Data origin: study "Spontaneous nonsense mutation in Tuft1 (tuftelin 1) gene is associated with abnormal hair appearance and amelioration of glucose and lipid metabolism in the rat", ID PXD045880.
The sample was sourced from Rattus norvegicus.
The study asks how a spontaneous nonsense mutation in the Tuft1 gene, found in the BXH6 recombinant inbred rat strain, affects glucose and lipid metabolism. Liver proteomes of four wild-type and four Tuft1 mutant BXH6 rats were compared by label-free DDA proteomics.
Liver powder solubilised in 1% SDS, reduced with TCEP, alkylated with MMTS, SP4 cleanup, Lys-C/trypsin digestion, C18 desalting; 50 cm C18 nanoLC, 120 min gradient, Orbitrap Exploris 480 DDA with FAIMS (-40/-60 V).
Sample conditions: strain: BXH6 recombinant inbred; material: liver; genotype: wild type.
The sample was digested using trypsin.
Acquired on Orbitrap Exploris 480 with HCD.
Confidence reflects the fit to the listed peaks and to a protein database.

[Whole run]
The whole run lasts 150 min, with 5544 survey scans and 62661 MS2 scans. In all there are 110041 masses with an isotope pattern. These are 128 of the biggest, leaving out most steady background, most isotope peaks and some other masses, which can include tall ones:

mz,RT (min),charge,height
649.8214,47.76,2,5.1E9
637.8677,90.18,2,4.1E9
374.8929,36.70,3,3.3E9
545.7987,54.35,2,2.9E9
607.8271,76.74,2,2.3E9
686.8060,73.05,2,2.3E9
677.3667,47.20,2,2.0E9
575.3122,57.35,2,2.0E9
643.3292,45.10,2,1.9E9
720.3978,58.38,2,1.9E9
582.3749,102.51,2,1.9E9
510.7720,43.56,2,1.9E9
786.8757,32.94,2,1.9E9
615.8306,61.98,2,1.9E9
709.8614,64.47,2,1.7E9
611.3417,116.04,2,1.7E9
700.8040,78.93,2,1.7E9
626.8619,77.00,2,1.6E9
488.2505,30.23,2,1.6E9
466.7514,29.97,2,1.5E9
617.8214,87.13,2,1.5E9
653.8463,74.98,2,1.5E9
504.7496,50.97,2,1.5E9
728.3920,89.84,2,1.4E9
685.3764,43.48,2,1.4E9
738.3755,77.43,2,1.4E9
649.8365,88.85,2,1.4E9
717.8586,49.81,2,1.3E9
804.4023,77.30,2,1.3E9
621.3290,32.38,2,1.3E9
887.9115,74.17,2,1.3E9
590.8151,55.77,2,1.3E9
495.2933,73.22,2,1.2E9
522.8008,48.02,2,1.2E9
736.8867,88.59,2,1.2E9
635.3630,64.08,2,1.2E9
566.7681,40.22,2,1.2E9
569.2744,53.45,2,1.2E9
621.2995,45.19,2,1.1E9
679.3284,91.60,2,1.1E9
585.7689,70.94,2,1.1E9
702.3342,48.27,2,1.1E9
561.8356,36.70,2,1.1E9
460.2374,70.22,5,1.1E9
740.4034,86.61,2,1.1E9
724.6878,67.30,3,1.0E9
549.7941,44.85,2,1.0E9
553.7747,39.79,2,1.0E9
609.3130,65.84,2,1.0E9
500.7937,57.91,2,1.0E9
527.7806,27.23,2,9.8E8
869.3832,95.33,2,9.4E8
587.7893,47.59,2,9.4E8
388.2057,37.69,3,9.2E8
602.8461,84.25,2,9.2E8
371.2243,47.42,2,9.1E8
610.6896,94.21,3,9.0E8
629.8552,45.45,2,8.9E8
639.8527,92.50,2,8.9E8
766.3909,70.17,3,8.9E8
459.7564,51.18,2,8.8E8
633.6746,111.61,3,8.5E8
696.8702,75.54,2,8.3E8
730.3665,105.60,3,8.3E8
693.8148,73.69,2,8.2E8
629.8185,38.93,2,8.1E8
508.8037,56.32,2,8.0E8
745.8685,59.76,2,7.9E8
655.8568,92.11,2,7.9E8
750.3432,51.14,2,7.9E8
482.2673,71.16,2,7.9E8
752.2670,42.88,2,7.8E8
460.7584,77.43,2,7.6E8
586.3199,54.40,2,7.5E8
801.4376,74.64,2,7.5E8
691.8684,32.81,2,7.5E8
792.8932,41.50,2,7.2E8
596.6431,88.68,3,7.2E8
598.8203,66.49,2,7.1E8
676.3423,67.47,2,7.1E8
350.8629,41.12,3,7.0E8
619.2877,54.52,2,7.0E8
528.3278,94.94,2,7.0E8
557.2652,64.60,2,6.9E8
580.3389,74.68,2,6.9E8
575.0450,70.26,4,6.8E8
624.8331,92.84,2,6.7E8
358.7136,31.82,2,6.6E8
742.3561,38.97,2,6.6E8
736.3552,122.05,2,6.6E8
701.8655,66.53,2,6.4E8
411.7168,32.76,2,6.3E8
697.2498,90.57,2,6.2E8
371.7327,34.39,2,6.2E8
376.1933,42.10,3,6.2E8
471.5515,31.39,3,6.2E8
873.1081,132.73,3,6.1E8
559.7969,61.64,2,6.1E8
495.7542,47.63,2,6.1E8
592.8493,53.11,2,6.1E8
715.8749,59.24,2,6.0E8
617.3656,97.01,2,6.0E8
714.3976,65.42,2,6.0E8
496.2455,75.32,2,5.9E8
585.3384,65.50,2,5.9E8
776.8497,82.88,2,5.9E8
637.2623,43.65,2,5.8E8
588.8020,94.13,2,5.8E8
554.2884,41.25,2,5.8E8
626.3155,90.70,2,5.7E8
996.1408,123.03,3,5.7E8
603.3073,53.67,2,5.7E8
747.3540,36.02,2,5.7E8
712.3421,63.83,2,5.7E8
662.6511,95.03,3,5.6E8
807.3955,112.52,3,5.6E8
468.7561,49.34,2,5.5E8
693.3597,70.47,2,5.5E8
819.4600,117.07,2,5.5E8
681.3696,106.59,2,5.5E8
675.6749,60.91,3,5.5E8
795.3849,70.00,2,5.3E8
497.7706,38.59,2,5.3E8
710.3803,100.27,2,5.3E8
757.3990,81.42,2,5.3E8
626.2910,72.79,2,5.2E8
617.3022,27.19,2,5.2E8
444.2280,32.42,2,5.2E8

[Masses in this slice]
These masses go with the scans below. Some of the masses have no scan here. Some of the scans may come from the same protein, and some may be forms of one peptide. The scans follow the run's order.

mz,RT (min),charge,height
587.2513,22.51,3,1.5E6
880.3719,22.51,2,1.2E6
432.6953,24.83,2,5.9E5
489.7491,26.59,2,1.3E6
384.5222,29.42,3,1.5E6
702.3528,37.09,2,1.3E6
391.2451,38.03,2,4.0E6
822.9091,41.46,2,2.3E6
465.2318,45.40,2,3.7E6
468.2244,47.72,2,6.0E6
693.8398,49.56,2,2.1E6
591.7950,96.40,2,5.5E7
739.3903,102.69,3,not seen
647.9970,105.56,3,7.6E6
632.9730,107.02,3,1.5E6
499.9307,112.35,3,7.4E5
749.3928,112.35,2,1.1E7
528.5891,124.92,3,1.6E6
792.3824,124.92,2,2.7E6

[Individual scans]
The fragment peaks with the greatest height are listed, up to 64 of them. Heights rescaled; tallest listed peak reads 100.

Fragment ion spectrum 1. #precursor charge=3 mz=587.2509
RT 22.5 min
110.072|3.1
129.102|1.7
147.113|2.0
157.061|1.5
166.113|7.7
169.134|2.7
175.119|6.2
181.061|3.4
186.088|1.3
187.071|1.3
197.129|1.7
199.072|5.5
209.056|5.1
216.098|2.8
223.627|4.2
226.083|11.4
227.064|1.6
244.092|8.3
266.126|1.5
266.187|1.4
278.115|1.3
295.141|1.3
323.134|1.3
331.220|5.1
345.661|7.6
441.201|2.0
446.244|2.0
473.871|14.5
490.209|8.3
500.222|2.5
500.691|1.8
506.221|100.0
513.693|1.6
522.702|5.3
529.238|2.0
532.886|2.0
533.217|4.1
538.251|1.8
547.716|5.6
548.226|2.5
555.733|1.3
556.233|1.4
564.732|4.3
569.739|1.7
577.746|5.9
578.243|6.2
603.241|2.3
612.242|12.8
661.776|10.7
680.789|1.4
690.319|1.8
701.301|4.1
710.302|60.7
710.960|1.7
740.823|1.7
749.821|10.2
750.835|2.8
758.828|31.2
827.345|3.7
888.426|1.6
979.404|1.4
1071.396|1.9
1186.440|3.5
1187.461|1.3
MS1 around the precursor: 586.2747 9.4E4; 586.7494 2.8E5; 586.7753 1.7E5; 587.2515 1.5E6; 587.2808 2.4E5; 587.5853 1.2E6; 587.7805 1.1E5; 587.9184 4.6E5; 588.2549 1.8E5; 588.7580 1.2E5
Identified fragments:
175.119 → y1 +R
331.220 → y2 +R
166.113 → y2++
446.244 → y3 +D
223.627 → y3++
690.319 → y5 +ED
345.661 → y5++
979.404 → y8 +SSD
490.209 → y8++
547.716 → y9++ +D
612.242 → y10++ +E
661.776 → y11++ +V
710.302 → y12++ +P
473.871 → y12+++
758.828 → y13++ +P
506.221 → y13+++
244.092 → b2 +EN
603.241 → y10-H2O++
701.301 → y12-H2O++
749.821 → y13-H2O++
226.083 → b2-H2O
227.064 → b2-NH3
323.134 → b3-H2O
216.098 → a2
169.134 → int. PV-CO
197.129 → int. PV
538.251 → int. PPVED
Peptide call: ENPPVEDSSDEDDRR (almost certain)
From: dolichyl-diphosphooligosaccharide--protein glycotransferase (Stt3b, A0ABK0L9F4)

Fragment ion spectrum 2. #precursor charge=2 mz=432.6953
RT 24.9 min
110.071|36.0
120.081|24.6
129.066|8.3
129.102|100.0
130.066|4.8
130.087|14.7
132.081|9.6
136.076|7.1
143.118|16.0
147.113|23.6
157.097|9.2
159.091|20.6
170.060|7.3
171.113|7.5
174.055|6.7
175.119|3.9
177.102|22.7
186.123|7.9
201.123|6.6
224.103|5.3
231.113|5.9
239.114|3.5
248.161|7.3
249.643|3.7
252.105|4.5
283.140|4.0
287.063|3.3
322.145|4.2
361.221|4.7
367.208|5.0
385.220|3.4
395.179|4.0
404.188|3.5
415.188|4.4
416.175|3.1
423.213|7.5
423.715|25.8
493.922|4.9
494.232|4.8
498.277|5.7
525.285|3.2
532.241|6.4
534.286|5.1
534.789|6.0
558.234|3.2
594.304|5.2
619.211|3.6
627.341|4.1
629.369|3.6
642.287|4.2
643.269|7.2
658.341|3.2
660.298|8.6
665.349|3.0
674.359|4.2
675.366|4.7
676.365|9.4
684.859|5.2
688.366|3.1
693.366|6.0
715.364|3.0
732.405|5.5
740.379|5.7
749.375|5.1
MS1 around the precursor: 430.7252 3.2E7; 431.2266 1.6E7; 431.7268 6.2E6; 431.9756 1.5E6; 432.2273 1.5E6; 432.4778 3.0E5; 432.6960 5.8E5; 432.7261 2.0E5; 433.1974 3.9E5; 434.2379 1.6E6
Identified fragments:
147.113 → y1 +K
395.179 → y3 +C(mmts)V
532.241 → y4 +H
660.298 → y5 +Q
404.188 → y6++ +F
619.211 → b5
129.102 → y1-H2O
130.087 → y1-NH3
643.269 → y5-NH3
177.102 → a2
110.071 → imm H
120.081 → imm F
Peptide call: GFQHC(mmts)VK (almost certain)
From: Lipopolysaccharide-responsive and beige-like anchor protein (Lrba, A0A0G2JYR4)

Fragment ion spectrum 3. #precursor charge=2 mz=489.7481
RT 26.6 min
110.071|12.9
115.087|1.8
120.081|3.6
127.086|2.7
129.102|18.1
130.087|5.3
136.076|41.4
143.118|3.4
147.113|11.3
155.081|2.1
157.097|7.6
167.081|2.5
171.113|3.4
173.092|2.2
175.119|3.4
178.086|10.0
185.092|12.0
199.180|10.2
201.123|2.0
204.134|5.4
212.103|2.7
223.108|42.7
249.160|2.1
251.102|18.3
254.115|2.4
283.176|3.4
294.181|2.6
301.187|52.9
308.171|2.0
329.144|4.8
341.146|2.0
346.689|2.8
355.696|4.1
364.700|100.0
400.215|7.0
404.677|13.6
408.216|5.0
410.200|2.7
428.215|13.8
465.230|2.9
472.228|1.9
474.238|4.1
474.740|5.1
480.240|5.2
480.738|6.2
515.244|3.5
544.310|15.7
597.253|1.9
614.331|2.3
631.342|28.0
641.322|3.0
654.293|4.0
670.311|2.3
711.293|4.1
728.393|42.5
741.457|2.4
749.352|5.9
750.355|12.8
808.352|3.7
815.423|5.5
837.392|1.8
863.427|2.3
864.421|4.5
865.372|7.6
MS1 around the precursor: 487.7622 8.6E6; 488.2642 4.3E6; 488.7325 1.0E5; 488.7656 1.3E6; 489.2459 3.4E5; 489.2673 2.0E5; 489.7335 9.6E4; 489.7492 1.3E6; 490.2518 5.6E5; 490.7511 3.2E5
Identified fragments:
147.113 → y1 +K
204.134 → y2 +G
301.187 → y3 +P
544.310 → y6 +SGV
631.342 → y7 +S
728.393 → y8 +P
364.700 → y8++
815.423 → y9 +S
408.216 → y9++
251.102 → b2 +YS
129.102 → y1-H2O
130.087 → y1-NH3
283.176 → y3-H2O
355.696 → y8-H2O++
223.108 → a2
480.738 → parent-H2O++
127.086 → int. PG-CO
155.081 → int. PG
157.097 → int. GV
167.081 → int. SP-H2O
185.092 → int. SP
329.144 → int. PSSG
428.215 → int. PSSGV
136.076 → imm Y
Peptide call: YSPSSGVPGK (almost certain)
From: Tetratricopeptide repeat protein 39B (Ttc39b, D3ZC96)

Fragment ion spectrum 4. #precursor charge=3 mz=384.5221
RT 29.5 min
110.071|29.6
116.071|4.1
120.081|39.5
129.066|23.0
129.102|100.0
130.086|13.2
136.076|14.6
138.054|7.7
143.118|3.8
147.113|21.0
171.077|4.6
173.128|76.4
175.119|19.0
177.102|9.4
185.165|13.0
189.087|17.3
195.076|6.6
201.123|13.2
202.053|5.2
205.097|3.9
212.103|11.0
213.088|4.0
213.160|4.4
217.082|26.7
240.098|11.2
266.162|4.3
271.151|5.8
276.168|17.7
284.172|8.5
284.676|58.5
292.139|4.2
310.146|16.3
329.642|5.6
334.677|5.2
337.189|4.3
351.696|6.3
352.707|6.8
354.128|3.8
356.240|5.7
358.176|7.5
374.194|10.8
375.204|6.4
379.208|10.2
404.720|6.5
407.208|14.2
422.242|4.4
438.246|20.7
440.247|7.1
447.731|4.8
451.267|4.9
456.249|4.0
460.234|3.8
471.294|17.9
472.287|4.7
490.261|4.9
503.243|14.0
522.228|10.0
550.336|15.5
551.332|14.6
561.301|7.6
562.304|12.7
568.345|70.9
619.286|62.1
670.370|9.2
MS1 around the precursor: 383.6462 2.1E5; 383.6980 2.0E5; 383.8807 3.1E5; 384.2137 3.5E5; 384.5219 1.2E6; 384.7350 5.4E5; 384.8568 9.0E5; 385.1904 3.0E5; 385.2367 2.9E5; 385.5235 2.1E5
Identified fragments:
175.119 → y1 +R
276.168 → y2 +T
407.208 → y3 +M
522.228 → y4 +D
619.286 → y5 +P
310.146 → y5++
374.194 → y6++ +K
447.731 → y7++ +F
503.243 → y8-NH3++
240.098 → b2-H2O
120.081 → imm F
Peptide call: EQFKPDMTR (almost certain)
From: acetyl-CoA carboxylase (Acacb, A0A0G2K1F2)

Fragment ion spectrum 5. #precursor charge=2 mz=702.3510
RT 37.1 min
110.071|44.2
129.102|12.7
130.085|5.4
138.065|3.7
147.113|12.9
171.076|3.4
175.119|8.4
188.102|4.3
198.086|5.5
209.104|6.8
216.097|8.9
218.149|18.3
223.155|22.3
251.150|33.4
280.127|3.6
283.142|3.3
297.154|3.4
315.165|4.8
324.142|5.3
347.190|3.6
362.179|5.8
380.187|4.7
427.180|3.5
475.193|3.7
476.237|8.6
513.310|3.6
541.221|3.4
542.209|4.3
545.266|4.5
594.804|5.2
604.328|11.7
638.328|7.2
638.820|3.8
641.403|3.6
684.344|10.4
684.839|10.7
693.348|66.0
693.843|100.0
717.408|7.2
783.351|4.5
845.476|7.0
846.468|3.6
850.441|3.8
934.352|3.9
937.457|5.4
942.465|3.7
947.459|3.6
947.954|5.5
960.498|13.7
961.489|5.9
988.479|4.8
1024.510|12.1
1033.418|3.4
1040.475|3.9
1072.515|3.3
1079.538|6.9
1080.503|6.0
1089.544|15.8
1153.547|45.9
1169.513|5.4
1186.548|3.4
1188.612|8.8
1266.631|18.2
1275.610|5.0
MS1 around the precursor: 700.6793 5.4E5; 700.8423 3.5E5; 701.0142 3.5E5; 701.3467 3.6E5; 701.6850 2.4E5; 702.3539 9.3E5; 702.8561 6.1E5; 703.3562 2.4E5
Identified fragments:
147.113 → y1 +K
218.149 → y2 +A
347.190 → y3 +E
476.237 → y4 +E
604.328 → y5 +K
717.408 → y6 +I
845.476 → y7 +Q
960.498 → y8 +D
1089.544 → y9 +E
545.266 → y9++
1188.612 → y10 +V
594.804 → y10++
638.328 → y11++ +S
216.097 → b2 +QS
315.165 → b3 +V
1186.548 → b10
129.102 → y1-H2O
130.085 → y1-NH3
1072.515 → y9-NH3
198.086 → b2-H2O
297.154 → b3-H2O
427.180 → b4-NH3
541.221 → b5-H2O
542.209 → b5-NH3
783.351 → b7-NH3
1040.475 → b9-NH3
1169.513 → b10-NH3
188.102 → a2
693.348 → parent-H2O++
693.843 → parent-NH3++
Peptide call: QSVEDQIKEEAK (highly likely)
From: Cytochrome P450 2B3 (Cyp2b3, P13107)

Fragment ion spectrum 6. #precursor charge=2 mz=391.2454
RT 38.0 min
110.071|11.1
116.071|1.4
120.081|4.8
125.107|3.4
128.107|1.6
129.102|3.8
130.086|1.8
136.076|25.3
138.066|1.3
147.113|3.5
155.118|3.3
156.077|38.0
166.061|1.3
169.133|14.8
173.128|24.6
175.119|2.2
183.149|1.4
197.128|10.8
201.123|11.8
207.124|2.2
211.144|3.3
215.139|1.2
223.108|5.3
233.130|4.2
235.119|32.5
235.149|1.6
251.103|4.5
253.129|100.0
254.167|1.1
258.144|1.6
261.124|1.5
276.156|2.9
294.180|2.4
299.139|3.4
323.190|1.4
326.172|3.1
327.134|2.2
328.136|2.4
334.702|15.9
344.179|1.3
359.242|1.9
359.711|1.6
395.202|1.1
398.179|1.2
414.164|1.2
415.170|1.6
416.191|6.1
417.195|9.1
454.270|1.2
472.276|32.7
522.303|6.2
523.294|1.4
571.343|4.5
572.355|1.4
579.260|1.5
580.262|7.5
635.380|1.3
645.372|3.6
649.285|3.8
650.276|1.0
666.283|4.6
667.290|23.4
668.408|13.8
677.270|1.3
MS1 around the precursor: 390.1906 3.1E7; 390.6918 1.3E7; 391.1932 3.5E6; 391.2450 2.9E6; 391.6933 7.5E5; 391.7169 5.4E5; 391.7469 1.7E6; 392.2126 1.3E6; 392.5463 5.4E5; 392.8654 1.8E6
Identified fragments:
147.113 → y1 +K
276.156 → y2 +E
472.276 → y4 +PV
571.343 → y5 +V
334.702 → y6++ +P
211.144 → b2 +IP
635.380 → b6
129.102 → y1-H2O
130.086 → y1-NH3
258.144 → y2-H2O
454.270 → y4-H2O
183.149 → a2
Peptide call: IPVPVEK (highly likely)
From: acetyl-CoA carboxylase (Acacb, A0A0G2K1F2)

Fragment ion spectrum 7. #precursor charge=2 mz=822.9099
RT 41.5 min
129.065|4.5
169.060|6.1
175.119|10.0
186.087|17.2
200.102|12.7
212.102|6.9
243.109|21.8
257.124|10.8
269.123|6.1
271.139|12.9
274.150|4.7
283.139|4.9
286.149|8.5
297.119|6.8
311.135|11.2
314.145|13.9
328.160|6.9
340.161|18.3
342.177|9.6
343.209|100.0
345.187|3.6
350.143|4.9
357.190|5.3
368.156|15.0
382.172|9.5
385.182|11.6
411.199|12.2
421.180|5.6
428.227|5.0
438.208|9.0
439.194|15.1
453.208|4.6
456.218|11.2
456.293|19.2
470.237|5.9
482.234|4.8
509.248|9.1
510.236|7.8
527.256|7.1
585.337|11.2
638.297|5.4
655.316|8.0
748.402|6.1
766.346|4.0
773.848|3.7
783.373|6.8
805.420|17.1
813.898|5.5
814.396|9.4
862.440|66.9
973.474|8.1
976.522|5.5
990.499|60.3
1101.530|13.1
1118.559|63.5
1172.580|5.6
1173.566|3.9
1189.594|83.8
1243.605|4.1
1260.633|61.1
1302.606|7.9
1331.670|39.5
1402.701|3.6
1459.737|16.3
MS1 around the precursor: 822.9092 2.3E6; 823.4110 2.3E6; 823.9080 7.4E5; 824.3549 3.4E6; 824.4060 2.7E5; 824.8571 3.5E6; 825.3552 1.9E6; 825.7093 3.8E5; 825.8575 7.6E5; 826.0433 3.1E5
Identified fragments:
175.119 → y1 +R
343.209 → y3 +PA
456.293 → y4 +I
585.337 → y5 +E
748.402 → y6 +Y
805.420 → y7 +G
862.440 → y8 +G
990.499 → y9 +Q
1118.559 → y10 +Q
1189.594 → y11 +A
1260.633 → y12 +A
1331.670 → y13 +A
1402.701 → y14 +A
1459.737 → y15 +G
186.087 → b2 +GQ
243.109 → b3 +G
314.145 → b4 +A
385.182 → b5 +A
456.218 → b6 +A
527.256 → b7 +A
655.316 → b8 +Q
783.373 → b9 +Q
1302.606 → b14
973.474 → y9-NH3
1101.530 → y10-NH3
1172.580 → y11-NH3
1243.605 → y12-NH3
169.060 → b2-NH3
297.119 → b4-NH3
368.156 → b5-NH3
438.208 → b6-H2O
439.194 → b6-NH3
509.248 → b7-H2O
766.346 → b9-NH3
286.149 → a4
357.190 → a5
428.227 → a6
813.898 → parent-H2O++
814.396 → parent-NH3++
129.065 → int. GA
200.102 → int. AQ
257.124 → int. QQ
271.139 → int. AAQ
328.160 → int. AQQ
342.177 → int. AAAQ
Peptide call: GQGAAAAQQGGYEIPAR (almost certain)
From: Kinesin light chain 4 (Klc4, Q5PQM2)

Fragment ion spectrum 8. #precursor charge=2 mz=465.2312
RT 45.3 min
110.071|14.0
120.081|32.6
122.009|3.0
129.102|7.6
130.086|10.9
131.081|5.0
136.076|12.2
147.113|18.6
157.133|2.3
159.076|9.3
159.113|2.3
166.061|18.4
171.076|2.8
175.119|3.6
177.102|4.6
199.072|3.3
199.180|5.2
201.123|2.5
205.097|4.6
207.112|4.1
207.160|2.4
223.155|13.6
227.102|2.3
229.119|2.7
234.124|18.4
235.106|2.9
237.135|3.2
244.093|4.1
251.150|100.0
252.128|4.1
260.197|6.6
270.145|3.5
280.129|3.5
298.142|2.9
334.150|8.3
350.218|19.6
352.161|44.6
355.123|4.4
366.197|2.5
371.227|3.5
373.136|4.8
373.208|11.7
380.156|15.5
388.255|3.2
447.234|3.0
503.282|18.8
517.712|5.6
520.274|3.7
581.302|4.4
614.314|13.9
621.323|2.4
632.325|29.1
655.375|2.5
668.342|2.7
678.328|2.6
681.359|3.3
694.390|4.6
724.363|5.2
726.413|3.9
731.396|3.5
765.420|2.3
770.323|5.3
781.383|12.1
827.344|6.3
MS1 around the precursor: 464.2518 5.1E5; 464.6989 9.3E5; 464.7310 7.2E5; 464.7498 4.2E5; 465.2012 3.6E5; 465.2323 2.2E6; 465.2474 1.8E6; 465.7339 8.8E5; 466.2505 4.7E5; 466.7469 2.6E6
Identified fragments:
147.113 → y1 +K
260.197 → y2 +I
388.255 → y3 +Q
503.282 → y4 +D
632.325 → y5 +E
731.396 → y6 +V
366.197 → y6++
199.072 → b2 +(pyro)-QS
298.142 → b3 +V
129.102 → y1-H2O
130.086 → y1-NH3
371.227 → y3-NH3
614.314 → y5-H2O
280.129 → b3-H2O
171.076 → a2
270.145 → a3
355.123 → int. EDQ-H2O
373.136 → int. EDQ
Peptide call: (pyro)-QSVEDQIK (almost certain)
From: Cytochrome P450 2B3 (Cyp2b3, P13107)

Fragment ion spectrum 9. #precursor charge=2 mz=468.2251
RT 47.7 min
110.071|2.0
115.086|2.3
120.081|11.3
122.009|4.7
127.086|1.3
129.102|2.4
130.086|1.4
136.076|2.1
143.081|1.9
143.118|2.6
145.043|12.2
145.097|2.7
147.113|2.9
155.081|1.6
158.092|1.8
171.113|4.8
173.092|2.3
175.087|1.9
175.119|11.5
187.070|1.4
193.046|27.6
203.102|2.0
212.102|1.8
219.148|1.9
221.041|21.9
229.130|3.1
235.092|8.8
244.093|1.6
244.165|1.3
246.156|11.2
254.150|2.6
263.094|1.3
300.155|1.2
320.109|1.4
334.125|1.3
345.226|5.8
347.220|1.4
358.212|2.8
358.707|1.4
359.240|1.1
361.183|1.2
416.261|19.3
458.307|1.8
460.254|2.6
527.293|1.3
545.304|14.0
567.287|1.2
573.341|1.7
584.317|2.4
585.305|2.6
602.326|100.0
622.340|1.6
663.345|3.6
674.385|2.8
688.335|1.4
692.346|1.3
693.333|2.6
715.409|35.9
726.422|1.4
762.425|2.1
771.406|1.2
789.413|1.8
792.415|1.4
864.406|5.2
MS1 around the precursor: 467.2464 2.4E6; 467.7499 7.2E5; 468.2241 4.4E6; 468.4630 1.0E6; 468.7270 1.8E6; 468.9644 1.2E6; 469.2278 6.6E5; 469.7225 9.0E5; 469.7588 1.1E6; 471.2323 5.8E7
Identified fragments:
175.119 → y1 +R
246.156 → y2 +A
359.240 → y3 +L
416.261 → y4 +G
545.304 → y5 +E
602.326 → y6 +G
715.409 → y7 +I
358.212 → y7++
864.406 → y8 +C(mmts)
221.041 → b2 +AC(mmts)
334.125 → b3 +I
158.092 → y1-NH3
229.130 → y2-NH3
527.293 → y5-H2O
584.317 → y6-H2O
585.305 → y6-NH3
193.046 → a2
143.118 → int. IG-CO
171.113 → int. IG
187.070 → int. GE
244.093 → int. GEG
300.155 → int. IGE
320.109 → int. C(mmts)IG
Peptide call: AC(mmts)IGEGLAR (almost certain)
From: Cytochrome P450 2C70 (Cyp2c70, P19225)

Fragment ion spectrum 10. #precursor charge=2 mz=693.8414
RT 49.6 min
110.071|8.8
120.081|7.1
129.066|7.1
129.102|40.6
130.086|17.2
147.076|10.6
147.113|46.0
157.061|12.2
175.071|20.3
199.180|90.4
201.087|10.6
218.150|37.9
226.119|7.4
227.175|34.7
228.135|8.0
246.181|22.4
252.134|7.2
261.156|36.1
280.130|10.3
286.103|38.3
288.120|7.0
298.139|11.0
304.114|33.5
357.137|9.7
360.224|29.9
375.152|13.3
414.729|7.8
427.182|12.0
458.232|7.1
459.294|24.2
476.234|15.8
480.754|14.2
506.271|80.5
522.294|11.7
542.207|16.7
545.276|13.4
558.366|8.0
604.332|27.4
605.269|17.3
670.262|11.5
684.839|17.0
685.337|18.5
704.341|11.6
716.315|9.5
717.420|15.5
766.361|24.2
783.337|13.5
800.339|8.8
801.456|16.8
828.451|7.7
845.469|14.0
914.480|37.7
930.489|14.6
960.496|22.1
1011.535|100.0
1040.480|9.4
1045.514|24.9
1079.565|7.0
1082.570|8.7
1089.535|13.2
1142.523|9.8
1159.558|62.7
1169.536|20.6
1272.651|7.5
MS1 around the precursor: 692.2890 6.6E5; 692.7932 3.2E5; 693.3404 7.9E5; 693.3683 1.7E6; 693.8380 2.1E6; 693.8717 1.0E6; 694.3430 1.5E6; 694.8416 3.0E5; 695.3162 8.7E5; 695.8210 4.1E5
Compared with scan 5, this peptide measures about 17.02 Da lighter. Recurring here: scan 5's y2, y4, y5, y6, y7, y8, y9 and y9++. Moved by the same mass: that scan's b3 to 298.139, b10 to 1169.536.
Identified fragments:
147.113 → y1 +K
218.150 → y2 +A
476.234 → y4 +EE
604.332 → y5 +K
717.420 → y6 +I
845.469 → y7 +Q
960.496 → y8 +D
480.754 → y8++
1089.535 → y9 +E
545.276 → y9++
298.139 → b3 +(pyro)-QSV
427.182 → b4 +E
542.207 → b5 +D
670.262 → b6 +Q
783.337 → b7 +I
1040.480 → b9 +KE
1169.536 → b10 +E
129.102 → y1-H2O
130.086 → y1-NH3
458.232 → y4-H2O
828.451 → y7-NH3
414.729 → y7-NH3++
280.130 → b3-H2O
684.839 → parent-H2O++
685.337 → parent-NH3++
Peptide call: (pyro)-QSVEDQIKEEAK (almost certain)
From: Cytochrome P450 2B3 (Cyp2b3, P13107)

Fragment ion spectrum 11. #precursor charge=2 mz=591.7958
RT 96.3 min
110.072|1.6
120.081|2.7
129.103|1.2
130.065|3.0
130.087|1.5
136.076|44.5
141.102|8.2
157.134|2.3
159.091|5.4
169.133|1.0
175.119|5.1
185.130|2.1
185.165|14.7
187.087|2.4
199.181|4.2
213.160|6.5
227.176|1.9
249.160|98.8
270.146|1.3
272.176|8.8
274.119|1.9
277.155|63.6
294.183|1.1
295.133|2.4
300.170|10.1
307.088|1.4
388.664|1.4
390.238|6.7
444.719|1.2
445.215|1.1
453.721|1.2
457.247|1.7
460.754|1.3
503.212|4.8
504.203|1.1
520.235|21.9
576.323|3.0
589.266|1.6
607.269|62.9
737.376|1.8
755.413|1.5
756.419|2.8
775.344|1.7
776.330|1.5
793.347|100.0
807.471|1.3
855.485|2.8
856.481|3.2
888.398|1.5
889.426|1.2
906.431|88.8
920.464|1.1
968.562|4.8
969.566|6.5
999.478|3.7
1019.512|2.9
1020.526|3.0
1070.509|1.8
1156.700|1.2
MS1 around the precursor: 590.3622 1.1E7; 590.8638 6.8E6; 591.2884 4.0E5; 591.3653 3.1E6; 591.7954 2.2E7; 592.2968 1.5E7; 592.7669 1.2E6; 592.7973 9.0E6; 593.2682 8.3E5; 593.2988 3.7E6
Identified fragments:
175.119 → y1 +R
520.235 → y4 +PVC(mmts)
607.269 → y5 +S
793.347 → y6 +W
906.431 → y7 +I
453.721 → y7++
1019.512 → y8 +I
277.155 → b2 +YI
390.238 → b3 +I
576.323 → b4 +W
307.088 → y2-NH3
503.212 → y4-NH3
295.133 → y5-H2O++
775.344 → y6-H2O
388.664 → y6-NH3++
444.719 → y7-H2O++
249.160 → a2
199.181 → int. II-CO
227.176 → int. II
272.176 → int. IW-CO
274.119 → int. WS
300.170 → int. IW
136.076 → imm Y
159.091 → imm W
Peptide call: YIIWSPVC(mmts)R (almost certain)
From: Glutathione peroxidase 1 (Gpx1, P04041)

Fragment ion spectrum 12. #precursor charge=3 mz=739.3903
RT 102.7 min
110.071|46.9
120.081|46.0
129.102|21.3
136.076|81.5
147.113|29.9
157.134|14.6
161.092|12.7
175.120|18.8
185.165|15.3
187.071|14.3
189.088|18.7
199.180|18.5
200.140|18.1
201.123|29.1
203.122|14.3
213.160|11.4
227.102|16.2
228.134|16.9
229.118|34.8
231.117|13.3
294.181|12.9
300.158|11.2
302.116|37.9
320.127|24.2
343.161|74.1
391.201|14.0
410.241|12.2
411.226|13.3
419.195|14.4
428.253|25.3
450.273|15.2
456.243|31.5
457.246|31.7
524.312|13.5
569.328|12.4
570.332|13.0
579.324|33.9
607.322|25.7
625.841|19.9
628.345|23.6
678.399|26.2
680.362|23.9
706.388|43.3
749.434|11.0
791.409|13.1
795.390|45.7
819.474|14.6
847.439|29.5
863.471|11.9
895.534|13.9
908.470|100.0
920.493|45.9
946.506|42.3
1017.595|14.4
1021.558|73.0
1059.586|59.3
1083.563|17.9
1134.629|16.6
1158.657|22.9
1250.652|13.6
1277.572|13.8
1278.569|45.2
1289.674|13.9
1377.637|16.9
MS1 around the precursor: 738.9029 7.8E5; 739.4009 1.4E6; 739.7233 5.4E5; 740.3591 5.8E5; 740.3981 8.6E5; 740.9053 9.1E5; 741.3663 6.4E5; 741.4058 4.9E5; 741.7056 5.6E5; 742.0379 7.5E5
Identified fragments:
175.120 → y1 +R
579.324 → y5
678.399 → y6 +V
749.434 → y7 +A
863.471 → y8 +N
920.493 → y9 +G
1083.563 → y10 +Y
607.322 → b5
706.388 → b6 +V
819.474 → b7 +L
410.241 → b7++
300.158 → int. LAD
456.243 → int. EVQV
110.071 → imm H
120.081 → imm F
136.076 → imm Y
Peptide call: HLEVQVLADQYGNAVSLFGR (almost certain)
From: acetyl-CoA carboxylase (Acacb, A0A0G2K1F2)

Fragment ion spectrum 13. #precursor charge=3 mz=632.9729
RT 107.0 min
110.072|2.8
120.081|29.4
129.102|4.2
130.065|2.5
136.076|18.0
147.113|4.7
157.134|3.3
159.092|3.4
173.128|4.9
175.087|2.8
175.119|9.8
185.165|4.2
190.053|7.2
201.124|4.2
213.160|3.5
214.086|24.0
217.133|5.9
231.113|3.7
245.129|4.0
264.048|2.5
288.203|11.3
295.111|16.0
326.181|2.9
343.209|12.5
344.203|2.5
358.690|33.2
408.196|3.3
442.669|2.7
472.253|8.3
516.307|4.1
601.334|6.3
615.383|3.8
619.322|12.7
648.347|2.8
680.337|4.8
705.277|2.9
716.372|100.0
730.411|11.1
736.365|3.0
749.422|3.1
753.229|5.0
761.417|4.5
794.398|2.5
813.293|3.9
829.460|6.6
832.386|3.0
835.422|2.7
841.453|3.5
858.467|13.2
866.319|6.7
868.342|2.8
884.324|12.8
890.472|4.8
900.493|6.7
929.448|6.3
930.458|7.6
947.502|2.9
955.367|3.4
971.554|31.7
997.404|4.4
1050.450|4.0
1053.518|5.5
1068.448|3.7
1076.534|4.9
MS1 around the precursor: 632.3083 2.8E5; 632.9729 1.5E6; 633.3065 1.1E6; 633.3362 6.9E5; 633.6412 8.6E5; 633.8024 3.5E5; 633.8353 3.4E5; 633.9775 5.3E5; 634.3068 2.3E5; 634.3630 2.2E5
Identified fragments:
175.119 → y1 +R
343.209 → y3 +PA
472.253 → y4 +E
619.322 → y5 +F
716.372 → y6 +P
358.690 → y6++
829.460 → y7 +I
900.493 → y8 +A
201.124 → b2 +LS
813.293 → b8
884.324 → b9 +A
997.404 → b10 +L
1068.448 → b11 +A
326.181 → y3-NH3
866.319 → b9-H2O
1050.450 → b11-H2O
173.128 → a2
217.133 → int. PF-CO
245.129 → int. PF
264.048 → int. C(mmts)GG
120.081 → imm F
136.076 → imm Y
Peptide call: LSYC(mmts)GGGEALAIPFEPAR (almost certain)
From: UPF0598 protein C8orf82 homolog (Q642A4)

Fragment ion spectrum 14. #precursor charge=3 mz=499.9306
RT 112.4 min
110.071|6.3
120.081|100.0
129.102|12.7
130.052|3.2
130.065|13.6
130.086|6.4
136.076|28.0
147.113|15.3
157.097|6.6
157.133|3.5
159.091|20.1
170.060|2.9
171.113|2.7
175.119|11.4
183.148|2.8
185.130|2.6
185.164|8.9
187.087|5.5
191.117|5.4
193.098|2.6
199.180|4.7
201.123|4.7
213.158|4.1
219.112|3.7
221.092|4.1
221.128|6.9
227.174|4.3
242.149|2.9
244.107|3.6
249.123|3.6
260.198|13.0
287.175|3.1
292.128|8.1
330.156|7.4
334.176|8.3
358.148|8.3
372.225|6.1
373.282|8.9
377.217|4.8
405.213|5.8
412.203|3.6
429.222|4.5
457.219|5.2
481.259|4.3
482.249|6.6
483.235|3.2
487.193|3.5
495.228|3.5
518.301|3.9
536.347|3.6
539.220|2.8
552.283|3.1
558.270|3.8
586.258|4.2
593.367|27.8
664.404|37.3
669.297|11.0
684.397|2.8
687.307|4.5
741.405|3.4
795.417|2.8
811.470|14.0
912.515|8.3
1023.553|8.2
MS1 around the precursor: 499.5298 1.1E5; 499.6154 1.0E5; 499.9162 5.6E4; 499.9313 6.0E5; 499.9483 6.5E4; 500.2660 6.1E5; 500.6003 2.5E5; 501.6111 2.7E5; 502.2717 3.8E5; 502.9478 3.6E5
Identified fragments:
147.113 → y1 +K
260.198 → y2 +L
373.282 → y3 +L
536.347 → y4 +Y
593.367 → y5 +G
664.404 → y6 +A
811.470 → y7 +F
912.515 → y8 +T
157.097 → b2 +VG
457.219 → b5 +GGW
586.258 → b6 +E
687.307 → b7 +T
130.086 → y1-NH3
1023.553 → y9-H2O
669.297 → b7-H2O
129.102 → a2
429.222 → a5
558.270 → a6
191.117 → int. FA-CO
193.098 → int. GY-CO
199.180 → int. LL-CO
219.112 → int. FA
221.092 → int. GY
221.128 → int. TF-CO
227.174 → int. LL
244.107 → int. GW
249.123 → int. TF
292.128 → int. AGY
334.176 → int. GYL
358.148 → int. GGGW
405.213 → int. AGYL
120.081 → imm F
136.076 → imm Y
159.091 → imm W
Peptide call: VGGGWETFAGYLLK (almost certain)
From: Similar to growth arrest-specific protein 2-mouse (Predicted), isoform CRA_b (Gas2, A6JBH5)

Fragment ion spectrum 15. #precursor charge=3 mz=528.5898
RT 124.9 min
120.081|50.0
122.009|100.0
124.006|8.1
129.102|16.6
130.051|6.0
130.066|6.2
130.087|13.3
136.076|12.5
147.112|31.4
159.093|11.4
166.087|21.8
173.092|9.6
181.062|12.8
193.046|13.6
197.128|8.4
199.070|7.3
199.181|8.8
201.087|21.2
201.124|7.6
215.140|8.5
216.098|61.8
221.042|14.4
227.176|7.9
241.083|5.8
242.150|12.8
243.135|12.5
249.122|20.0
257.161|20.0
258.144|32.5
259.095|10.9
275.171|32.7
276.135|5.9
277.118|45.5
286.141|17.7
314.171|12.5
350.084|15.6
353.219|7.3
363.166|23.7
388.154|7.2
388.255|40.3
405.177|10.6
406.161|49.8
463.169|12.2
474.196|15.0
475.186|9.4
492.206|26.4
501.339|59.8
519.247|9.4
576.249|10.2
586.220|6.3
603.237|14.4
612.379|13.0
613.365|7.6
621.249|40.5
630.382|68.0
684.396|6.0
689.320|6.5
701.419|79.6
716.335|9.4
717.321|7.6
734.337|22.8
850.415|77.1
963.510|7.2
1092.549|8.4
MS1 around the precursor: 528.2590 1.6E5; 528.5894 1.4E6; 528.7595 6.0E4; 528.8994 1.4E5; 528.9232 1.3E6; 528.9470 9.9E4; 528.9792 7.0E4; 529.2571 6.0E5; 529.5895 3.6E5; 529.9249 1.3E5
Identified fragments:
147.112 → y1 +K
275.171 → y2 +Q
388.255 → y3 +L
501.339 → y4 +L
630.382 → y5 +E
701.419 → y6 +A
850.415 → y7 +C(mmts)
1092.549 → y9 +EL
216.098 → b2 +SQ
363.166 → b3 +F
492.206 → b4 +E
621.249 → b5 +E
734.337 → b6 +L
129.102 → y1-H2O
130.087 → y1-NH3
257.161 → y2-H2O
258.144 → y2-NH3
684.396 → y6-NH3
199.070 → b2-NH3
474.196 → b4-H2O
475.186 → b4-NH3
603.237 → b5-H2O
173.092 → int. AE-CO
193.046 → int. C(mmts)A-CO
199.181 → int. LL-CO
201.087 → int. AE
215.140 → int. EL-CO
221.042 → int. C(mmts)A
227.176 → int. LL
241.083 → int. EE-H2O
242.150 → int. LQ
243.135 → int. EL
249.122 → int. FE-CO
259.095 → int. EE
276.135 → int. QF
277.118 → int. FE
314.171 → int. AEL
350.084 → int. C(mmts)AE
405.177 → int. QFE
406.161 → int. FEE
463.169 → int. ELC(mmts)A
519.247 → int. FEEL
120.081 → imm F
Peptide call: SQFEELC(mmts)AELLQK (almost certain)
From: Heat shock protein 105 kDa (Hsph1, Q66HA8)

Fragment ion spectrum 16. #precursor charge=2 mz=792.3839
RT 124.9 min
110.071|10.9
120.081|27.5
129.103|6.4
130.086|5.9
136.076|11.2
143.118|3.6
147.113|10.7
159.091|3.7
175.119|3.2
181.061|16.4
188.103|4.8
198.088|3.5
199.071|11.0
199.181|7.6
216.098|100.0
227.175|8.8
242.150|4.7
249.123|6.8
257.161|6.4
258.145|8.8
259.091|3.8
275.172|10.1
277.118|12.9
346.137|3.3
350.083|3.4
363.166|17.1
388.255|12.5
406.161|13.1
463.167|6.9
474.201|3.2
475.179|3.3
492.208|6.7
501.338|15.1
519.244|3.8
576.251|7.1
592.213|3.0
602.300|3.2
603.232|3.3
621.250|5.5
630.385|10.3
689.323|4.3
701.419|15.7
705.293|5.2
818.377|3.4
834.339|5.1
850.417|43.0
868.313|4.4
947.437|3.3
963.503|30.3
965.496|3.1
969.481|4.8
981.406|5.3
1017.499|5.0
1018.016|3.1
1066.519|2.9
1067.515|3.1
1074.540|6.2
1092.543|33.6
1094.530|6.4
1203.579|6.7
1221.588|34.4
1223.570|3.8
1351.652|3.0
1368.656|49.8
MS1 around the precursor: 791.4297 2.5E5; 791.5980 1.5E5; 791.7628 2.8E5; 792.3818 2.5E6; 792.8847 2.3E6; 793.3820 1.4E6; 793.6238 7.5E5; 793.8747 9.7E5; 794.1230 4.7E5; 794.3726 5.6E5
The same neutral mass as scan 15, in a different charge state and at about the same time. The peaks in common include that scan's y1, y2, y3, y4, y5, y6, y7 and y9.
Identified fragments:
147.113 → y1 +K
275.172 → y2 +Q
388.255 → y3 +L
501.338 → y4 +L
630.385 → y5 +E
701.419 → y6 +A
850.417 → y7 +C(mmts)
963.503 → y8 +L
1092.543 → y9 +E
1221.588 → y10 +E
1368.656 → y11 +F
216.098 → b2 +SQ
363.166 → b3 +F
492.208 → b4 +E
621.250 → b5 +E
129.103 → y1-H2O
130.086 → y1-NH3
257.161 → y2-H2O
258.145 → y2-NH3
1074.540 → y9-H2O
1203.579 → y10-H2O
198.088 → b2-H2O
199.071 → b2-NH3
346.137 → b3-NH3
474.201 → b4-H2O
475.179 → b4-NH3
188.103 → a2
199.181 → int. LL-CO
227.175 → int. LL
242.150 → int. LQ
249.123 → int. FE-CO
259.091 → int. EE
277.118 → int. FE
350.083 → int. C(mmts)AE
406.161 → int. FEE
463.167 → int. ELC(mmts)A
519.244 → int. FEEL
120.081 → imm F
Peptide call: SQFEELC(mmts)AELLQK (highly likely)
From: Heat shock protein 105 kDa (Hsph1, Q66HA8)

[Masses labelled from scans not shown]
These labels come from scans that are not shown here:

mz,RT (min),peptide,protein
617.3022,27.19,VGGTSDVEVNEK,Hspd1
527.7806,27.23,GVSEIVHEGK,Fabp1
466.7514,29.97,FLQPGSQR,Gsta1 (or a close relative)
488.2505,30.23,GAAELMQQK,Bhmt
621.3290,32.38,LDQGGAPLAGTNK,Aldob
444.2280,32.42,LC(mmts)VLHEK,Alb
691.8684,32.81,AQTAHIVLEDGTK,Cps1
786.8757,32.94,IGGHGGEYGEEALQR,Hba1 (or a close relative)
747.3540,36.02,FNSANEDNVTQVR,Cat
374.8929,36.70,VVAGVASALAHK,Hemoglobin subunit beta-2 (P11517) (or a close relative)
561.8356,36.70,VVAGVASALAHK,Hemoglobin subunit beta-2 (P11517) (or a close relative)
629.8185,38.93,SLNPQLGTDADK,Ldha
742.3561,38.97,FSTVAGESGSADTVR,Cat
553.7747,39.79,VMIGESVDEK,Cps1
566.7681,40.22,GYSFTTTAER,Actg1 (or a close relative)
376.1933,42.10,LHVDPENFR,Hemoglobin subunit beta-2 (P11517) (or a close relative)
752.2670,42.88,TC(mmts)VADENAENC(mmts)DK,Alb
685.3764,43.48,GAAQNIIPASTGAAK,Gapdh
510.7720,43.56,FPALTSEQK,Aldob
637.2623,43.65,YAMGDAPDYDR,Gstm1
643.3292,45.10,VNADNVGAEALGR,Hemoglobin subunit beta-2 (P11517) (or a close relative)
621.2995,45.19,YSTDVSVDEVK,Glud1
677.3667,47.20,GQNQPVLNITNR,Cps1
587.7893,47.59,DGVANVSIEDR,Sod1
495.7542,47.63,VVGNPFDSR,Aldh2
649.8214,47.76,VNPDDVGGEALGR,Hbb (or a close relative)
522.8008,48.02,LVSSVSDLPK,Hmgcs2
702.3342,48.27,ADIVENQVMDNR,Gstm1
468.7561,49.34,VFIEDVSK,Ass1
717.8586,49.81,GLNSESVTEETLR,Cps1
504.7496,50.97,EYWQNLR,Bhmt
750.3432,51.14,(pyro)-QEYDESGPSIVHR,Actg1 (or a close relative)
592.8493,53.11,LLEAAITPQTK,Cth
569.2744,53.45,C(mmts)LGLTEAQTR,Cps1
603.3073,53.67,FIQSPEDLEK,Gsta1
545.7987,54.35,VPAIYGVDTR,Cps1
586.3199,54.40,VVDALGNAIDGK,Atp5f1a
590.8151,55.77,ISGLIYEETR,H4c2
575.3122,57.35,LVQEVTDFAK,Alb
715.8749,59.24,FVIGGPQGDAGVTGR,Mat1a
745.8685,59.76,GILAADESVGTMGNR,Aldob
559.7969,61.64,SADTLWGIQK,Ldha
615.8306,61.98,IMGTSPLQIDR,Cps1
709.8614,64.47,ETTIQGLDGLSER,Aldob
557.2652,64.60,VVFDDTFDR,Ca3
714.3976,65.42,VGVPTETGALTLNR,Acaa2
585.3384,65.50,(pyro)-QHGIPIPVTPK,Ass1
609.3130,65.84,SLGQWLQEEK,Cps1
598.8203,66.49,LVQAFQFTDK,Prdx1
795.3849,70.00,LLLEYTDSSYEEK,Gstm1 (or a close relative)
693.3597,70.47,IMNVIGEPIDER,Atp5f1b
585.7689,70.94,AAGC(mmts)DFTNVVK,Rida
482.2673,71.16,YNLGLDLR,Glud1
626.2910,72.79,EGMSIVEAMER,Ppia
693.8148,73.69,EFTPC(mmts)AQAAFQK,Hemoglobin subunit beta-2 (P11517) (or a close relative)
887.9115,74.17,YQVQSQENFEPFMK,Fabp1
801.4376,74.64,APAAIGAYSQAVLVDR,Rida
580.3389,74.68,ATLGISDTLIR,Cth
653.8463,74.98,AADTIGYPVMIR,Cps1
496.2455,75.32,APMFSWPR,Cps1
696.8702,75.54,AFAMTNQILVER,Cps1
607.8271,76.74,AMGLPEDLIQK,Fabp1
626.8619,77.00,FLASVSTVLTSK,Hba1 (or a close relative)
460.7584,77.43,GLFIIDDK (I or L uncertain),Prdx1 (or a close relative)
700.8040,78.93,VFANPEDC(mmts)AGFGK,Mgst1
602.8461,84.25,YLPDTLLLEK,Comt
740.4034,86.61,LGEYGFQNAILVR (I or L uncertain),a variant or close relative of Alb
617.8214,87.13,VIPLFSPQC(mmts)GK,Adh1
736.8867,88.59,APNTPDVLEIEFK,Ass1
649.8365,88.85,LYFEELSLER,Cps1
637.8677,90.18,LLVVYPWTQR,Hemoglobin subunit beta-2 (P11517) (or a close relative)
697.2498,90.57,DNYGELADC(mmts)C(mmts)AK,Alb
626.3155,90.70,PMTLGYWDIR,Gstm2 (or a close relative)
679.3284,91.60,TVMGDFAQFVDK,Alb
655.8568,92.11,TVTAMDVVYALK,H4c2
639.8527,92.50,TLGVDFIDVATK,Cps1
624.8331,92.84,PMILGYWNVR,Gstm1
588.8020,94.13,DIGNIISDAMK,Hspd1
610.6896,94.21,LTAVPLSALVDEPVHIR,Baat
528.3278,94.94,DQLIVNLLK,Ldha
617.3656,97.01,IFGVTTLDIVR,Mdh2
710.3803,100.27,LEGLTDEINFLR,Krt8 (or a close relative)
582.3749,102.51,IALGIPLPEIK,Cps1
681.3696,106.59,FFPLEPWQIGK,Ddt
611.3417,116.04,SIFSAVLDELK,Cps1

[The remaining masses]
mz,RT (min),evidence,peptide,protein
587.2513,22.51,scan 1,ENPPVEDSSDEDDRR,Stt3b
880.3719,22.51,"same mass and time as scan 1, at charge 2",ENPPVEDSSDEDDRR,Stt3b
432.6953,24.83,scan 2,GFQHC(mmts)VK,Lrba
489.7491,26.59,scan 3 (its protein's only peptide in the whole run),YSPSSGVPGK,Ttc39b (rests on one peptide)
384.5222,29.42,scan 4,EQFKPDMTR,Acacb
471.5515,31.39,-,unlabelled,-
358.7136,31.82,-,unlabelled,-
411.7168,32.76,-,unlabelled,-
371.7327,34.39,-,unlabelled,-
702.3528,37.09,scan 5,QSVEDQIKEEAK,Cyp2b3
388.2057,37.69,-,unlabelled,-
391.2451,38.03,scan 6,IPVPVEK,Acacb
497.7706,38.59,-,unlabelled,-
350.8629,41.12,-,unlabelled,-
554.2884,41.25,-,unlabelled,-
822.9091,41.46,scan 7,GQGAAAAQQGGYEIPAR,Klc4
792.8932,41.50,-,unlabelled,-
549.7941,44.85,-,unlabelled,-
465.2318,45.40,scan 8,(pyro)-QSVEDQIK,Cyp2b3
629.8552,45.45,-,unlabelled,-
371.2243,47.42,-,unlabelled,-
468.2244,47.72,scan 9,AC(mmts)IGEGLAR,Cyp2c70
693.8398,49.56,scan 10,(pyro)-QSVEDQIKEEAK,Cyp2b3
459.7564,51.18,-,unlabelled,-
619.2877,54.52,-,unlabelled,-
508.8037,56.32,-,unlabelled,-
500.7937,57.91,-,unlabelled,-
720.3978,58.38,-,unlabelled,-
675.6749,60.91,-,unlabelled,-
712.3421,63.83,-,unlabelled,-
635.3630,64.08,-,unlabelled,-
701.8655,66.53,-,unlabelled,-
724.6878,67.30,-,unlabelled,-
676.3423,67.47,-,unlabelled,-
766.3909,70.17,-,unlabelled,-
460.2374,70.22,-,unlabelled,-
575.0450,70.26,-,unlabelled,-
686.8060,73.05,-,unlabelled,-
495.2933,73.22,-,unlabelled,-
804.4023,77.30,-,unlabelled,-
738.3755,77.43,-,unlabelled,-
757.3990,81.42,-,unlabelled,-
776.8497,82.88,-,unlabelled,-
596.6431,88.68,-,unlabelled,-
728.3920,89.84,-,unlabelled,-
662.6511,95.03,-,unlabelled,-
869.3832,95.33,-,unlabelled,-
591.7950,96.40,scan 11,YIIWSPVC(mmts)R,Gpx1
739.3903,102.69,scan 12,HLEVQVLADQYGNAVSLFGR,Acacb
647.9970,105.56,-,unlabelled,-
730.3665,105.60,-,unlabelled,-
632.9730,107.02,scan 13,LSYC(mmts)GGGEALAIPFEPAR,UPF0598 protein C8orf82 homolog (Q642A4)
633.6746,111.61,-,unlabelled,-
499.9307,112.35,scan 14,VGGGWETFAGYLLK,Gas2
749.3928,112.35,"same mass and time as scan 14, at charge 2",VGGGWETFAGYLLK,Gas2
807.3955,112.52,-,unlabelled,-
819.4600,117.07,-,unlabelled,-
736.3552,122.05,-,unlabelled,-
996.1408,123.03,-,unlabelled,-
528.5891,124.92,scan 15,SQFEELC(mmts)AELLQK,Hsph1
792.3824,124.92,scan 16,SQFEELC(mmts)AELLQK,Hsph1
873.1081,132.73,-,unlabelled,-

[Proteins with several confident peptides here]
- Scans 4, 6 and 12: 3 peptides of acetyl-CoA carboxylase (Acacb, A0A0G2K1F2). These scans cover residues 497-516, 1050-1056 and 1176-1184 of its 2483 residues.
- Scans 5, 8 and 10: 2 peptides of Cytochrome P450 2B3 (Cyp2b3, P13107). These scans cover residues 140-151 of its 491 residues.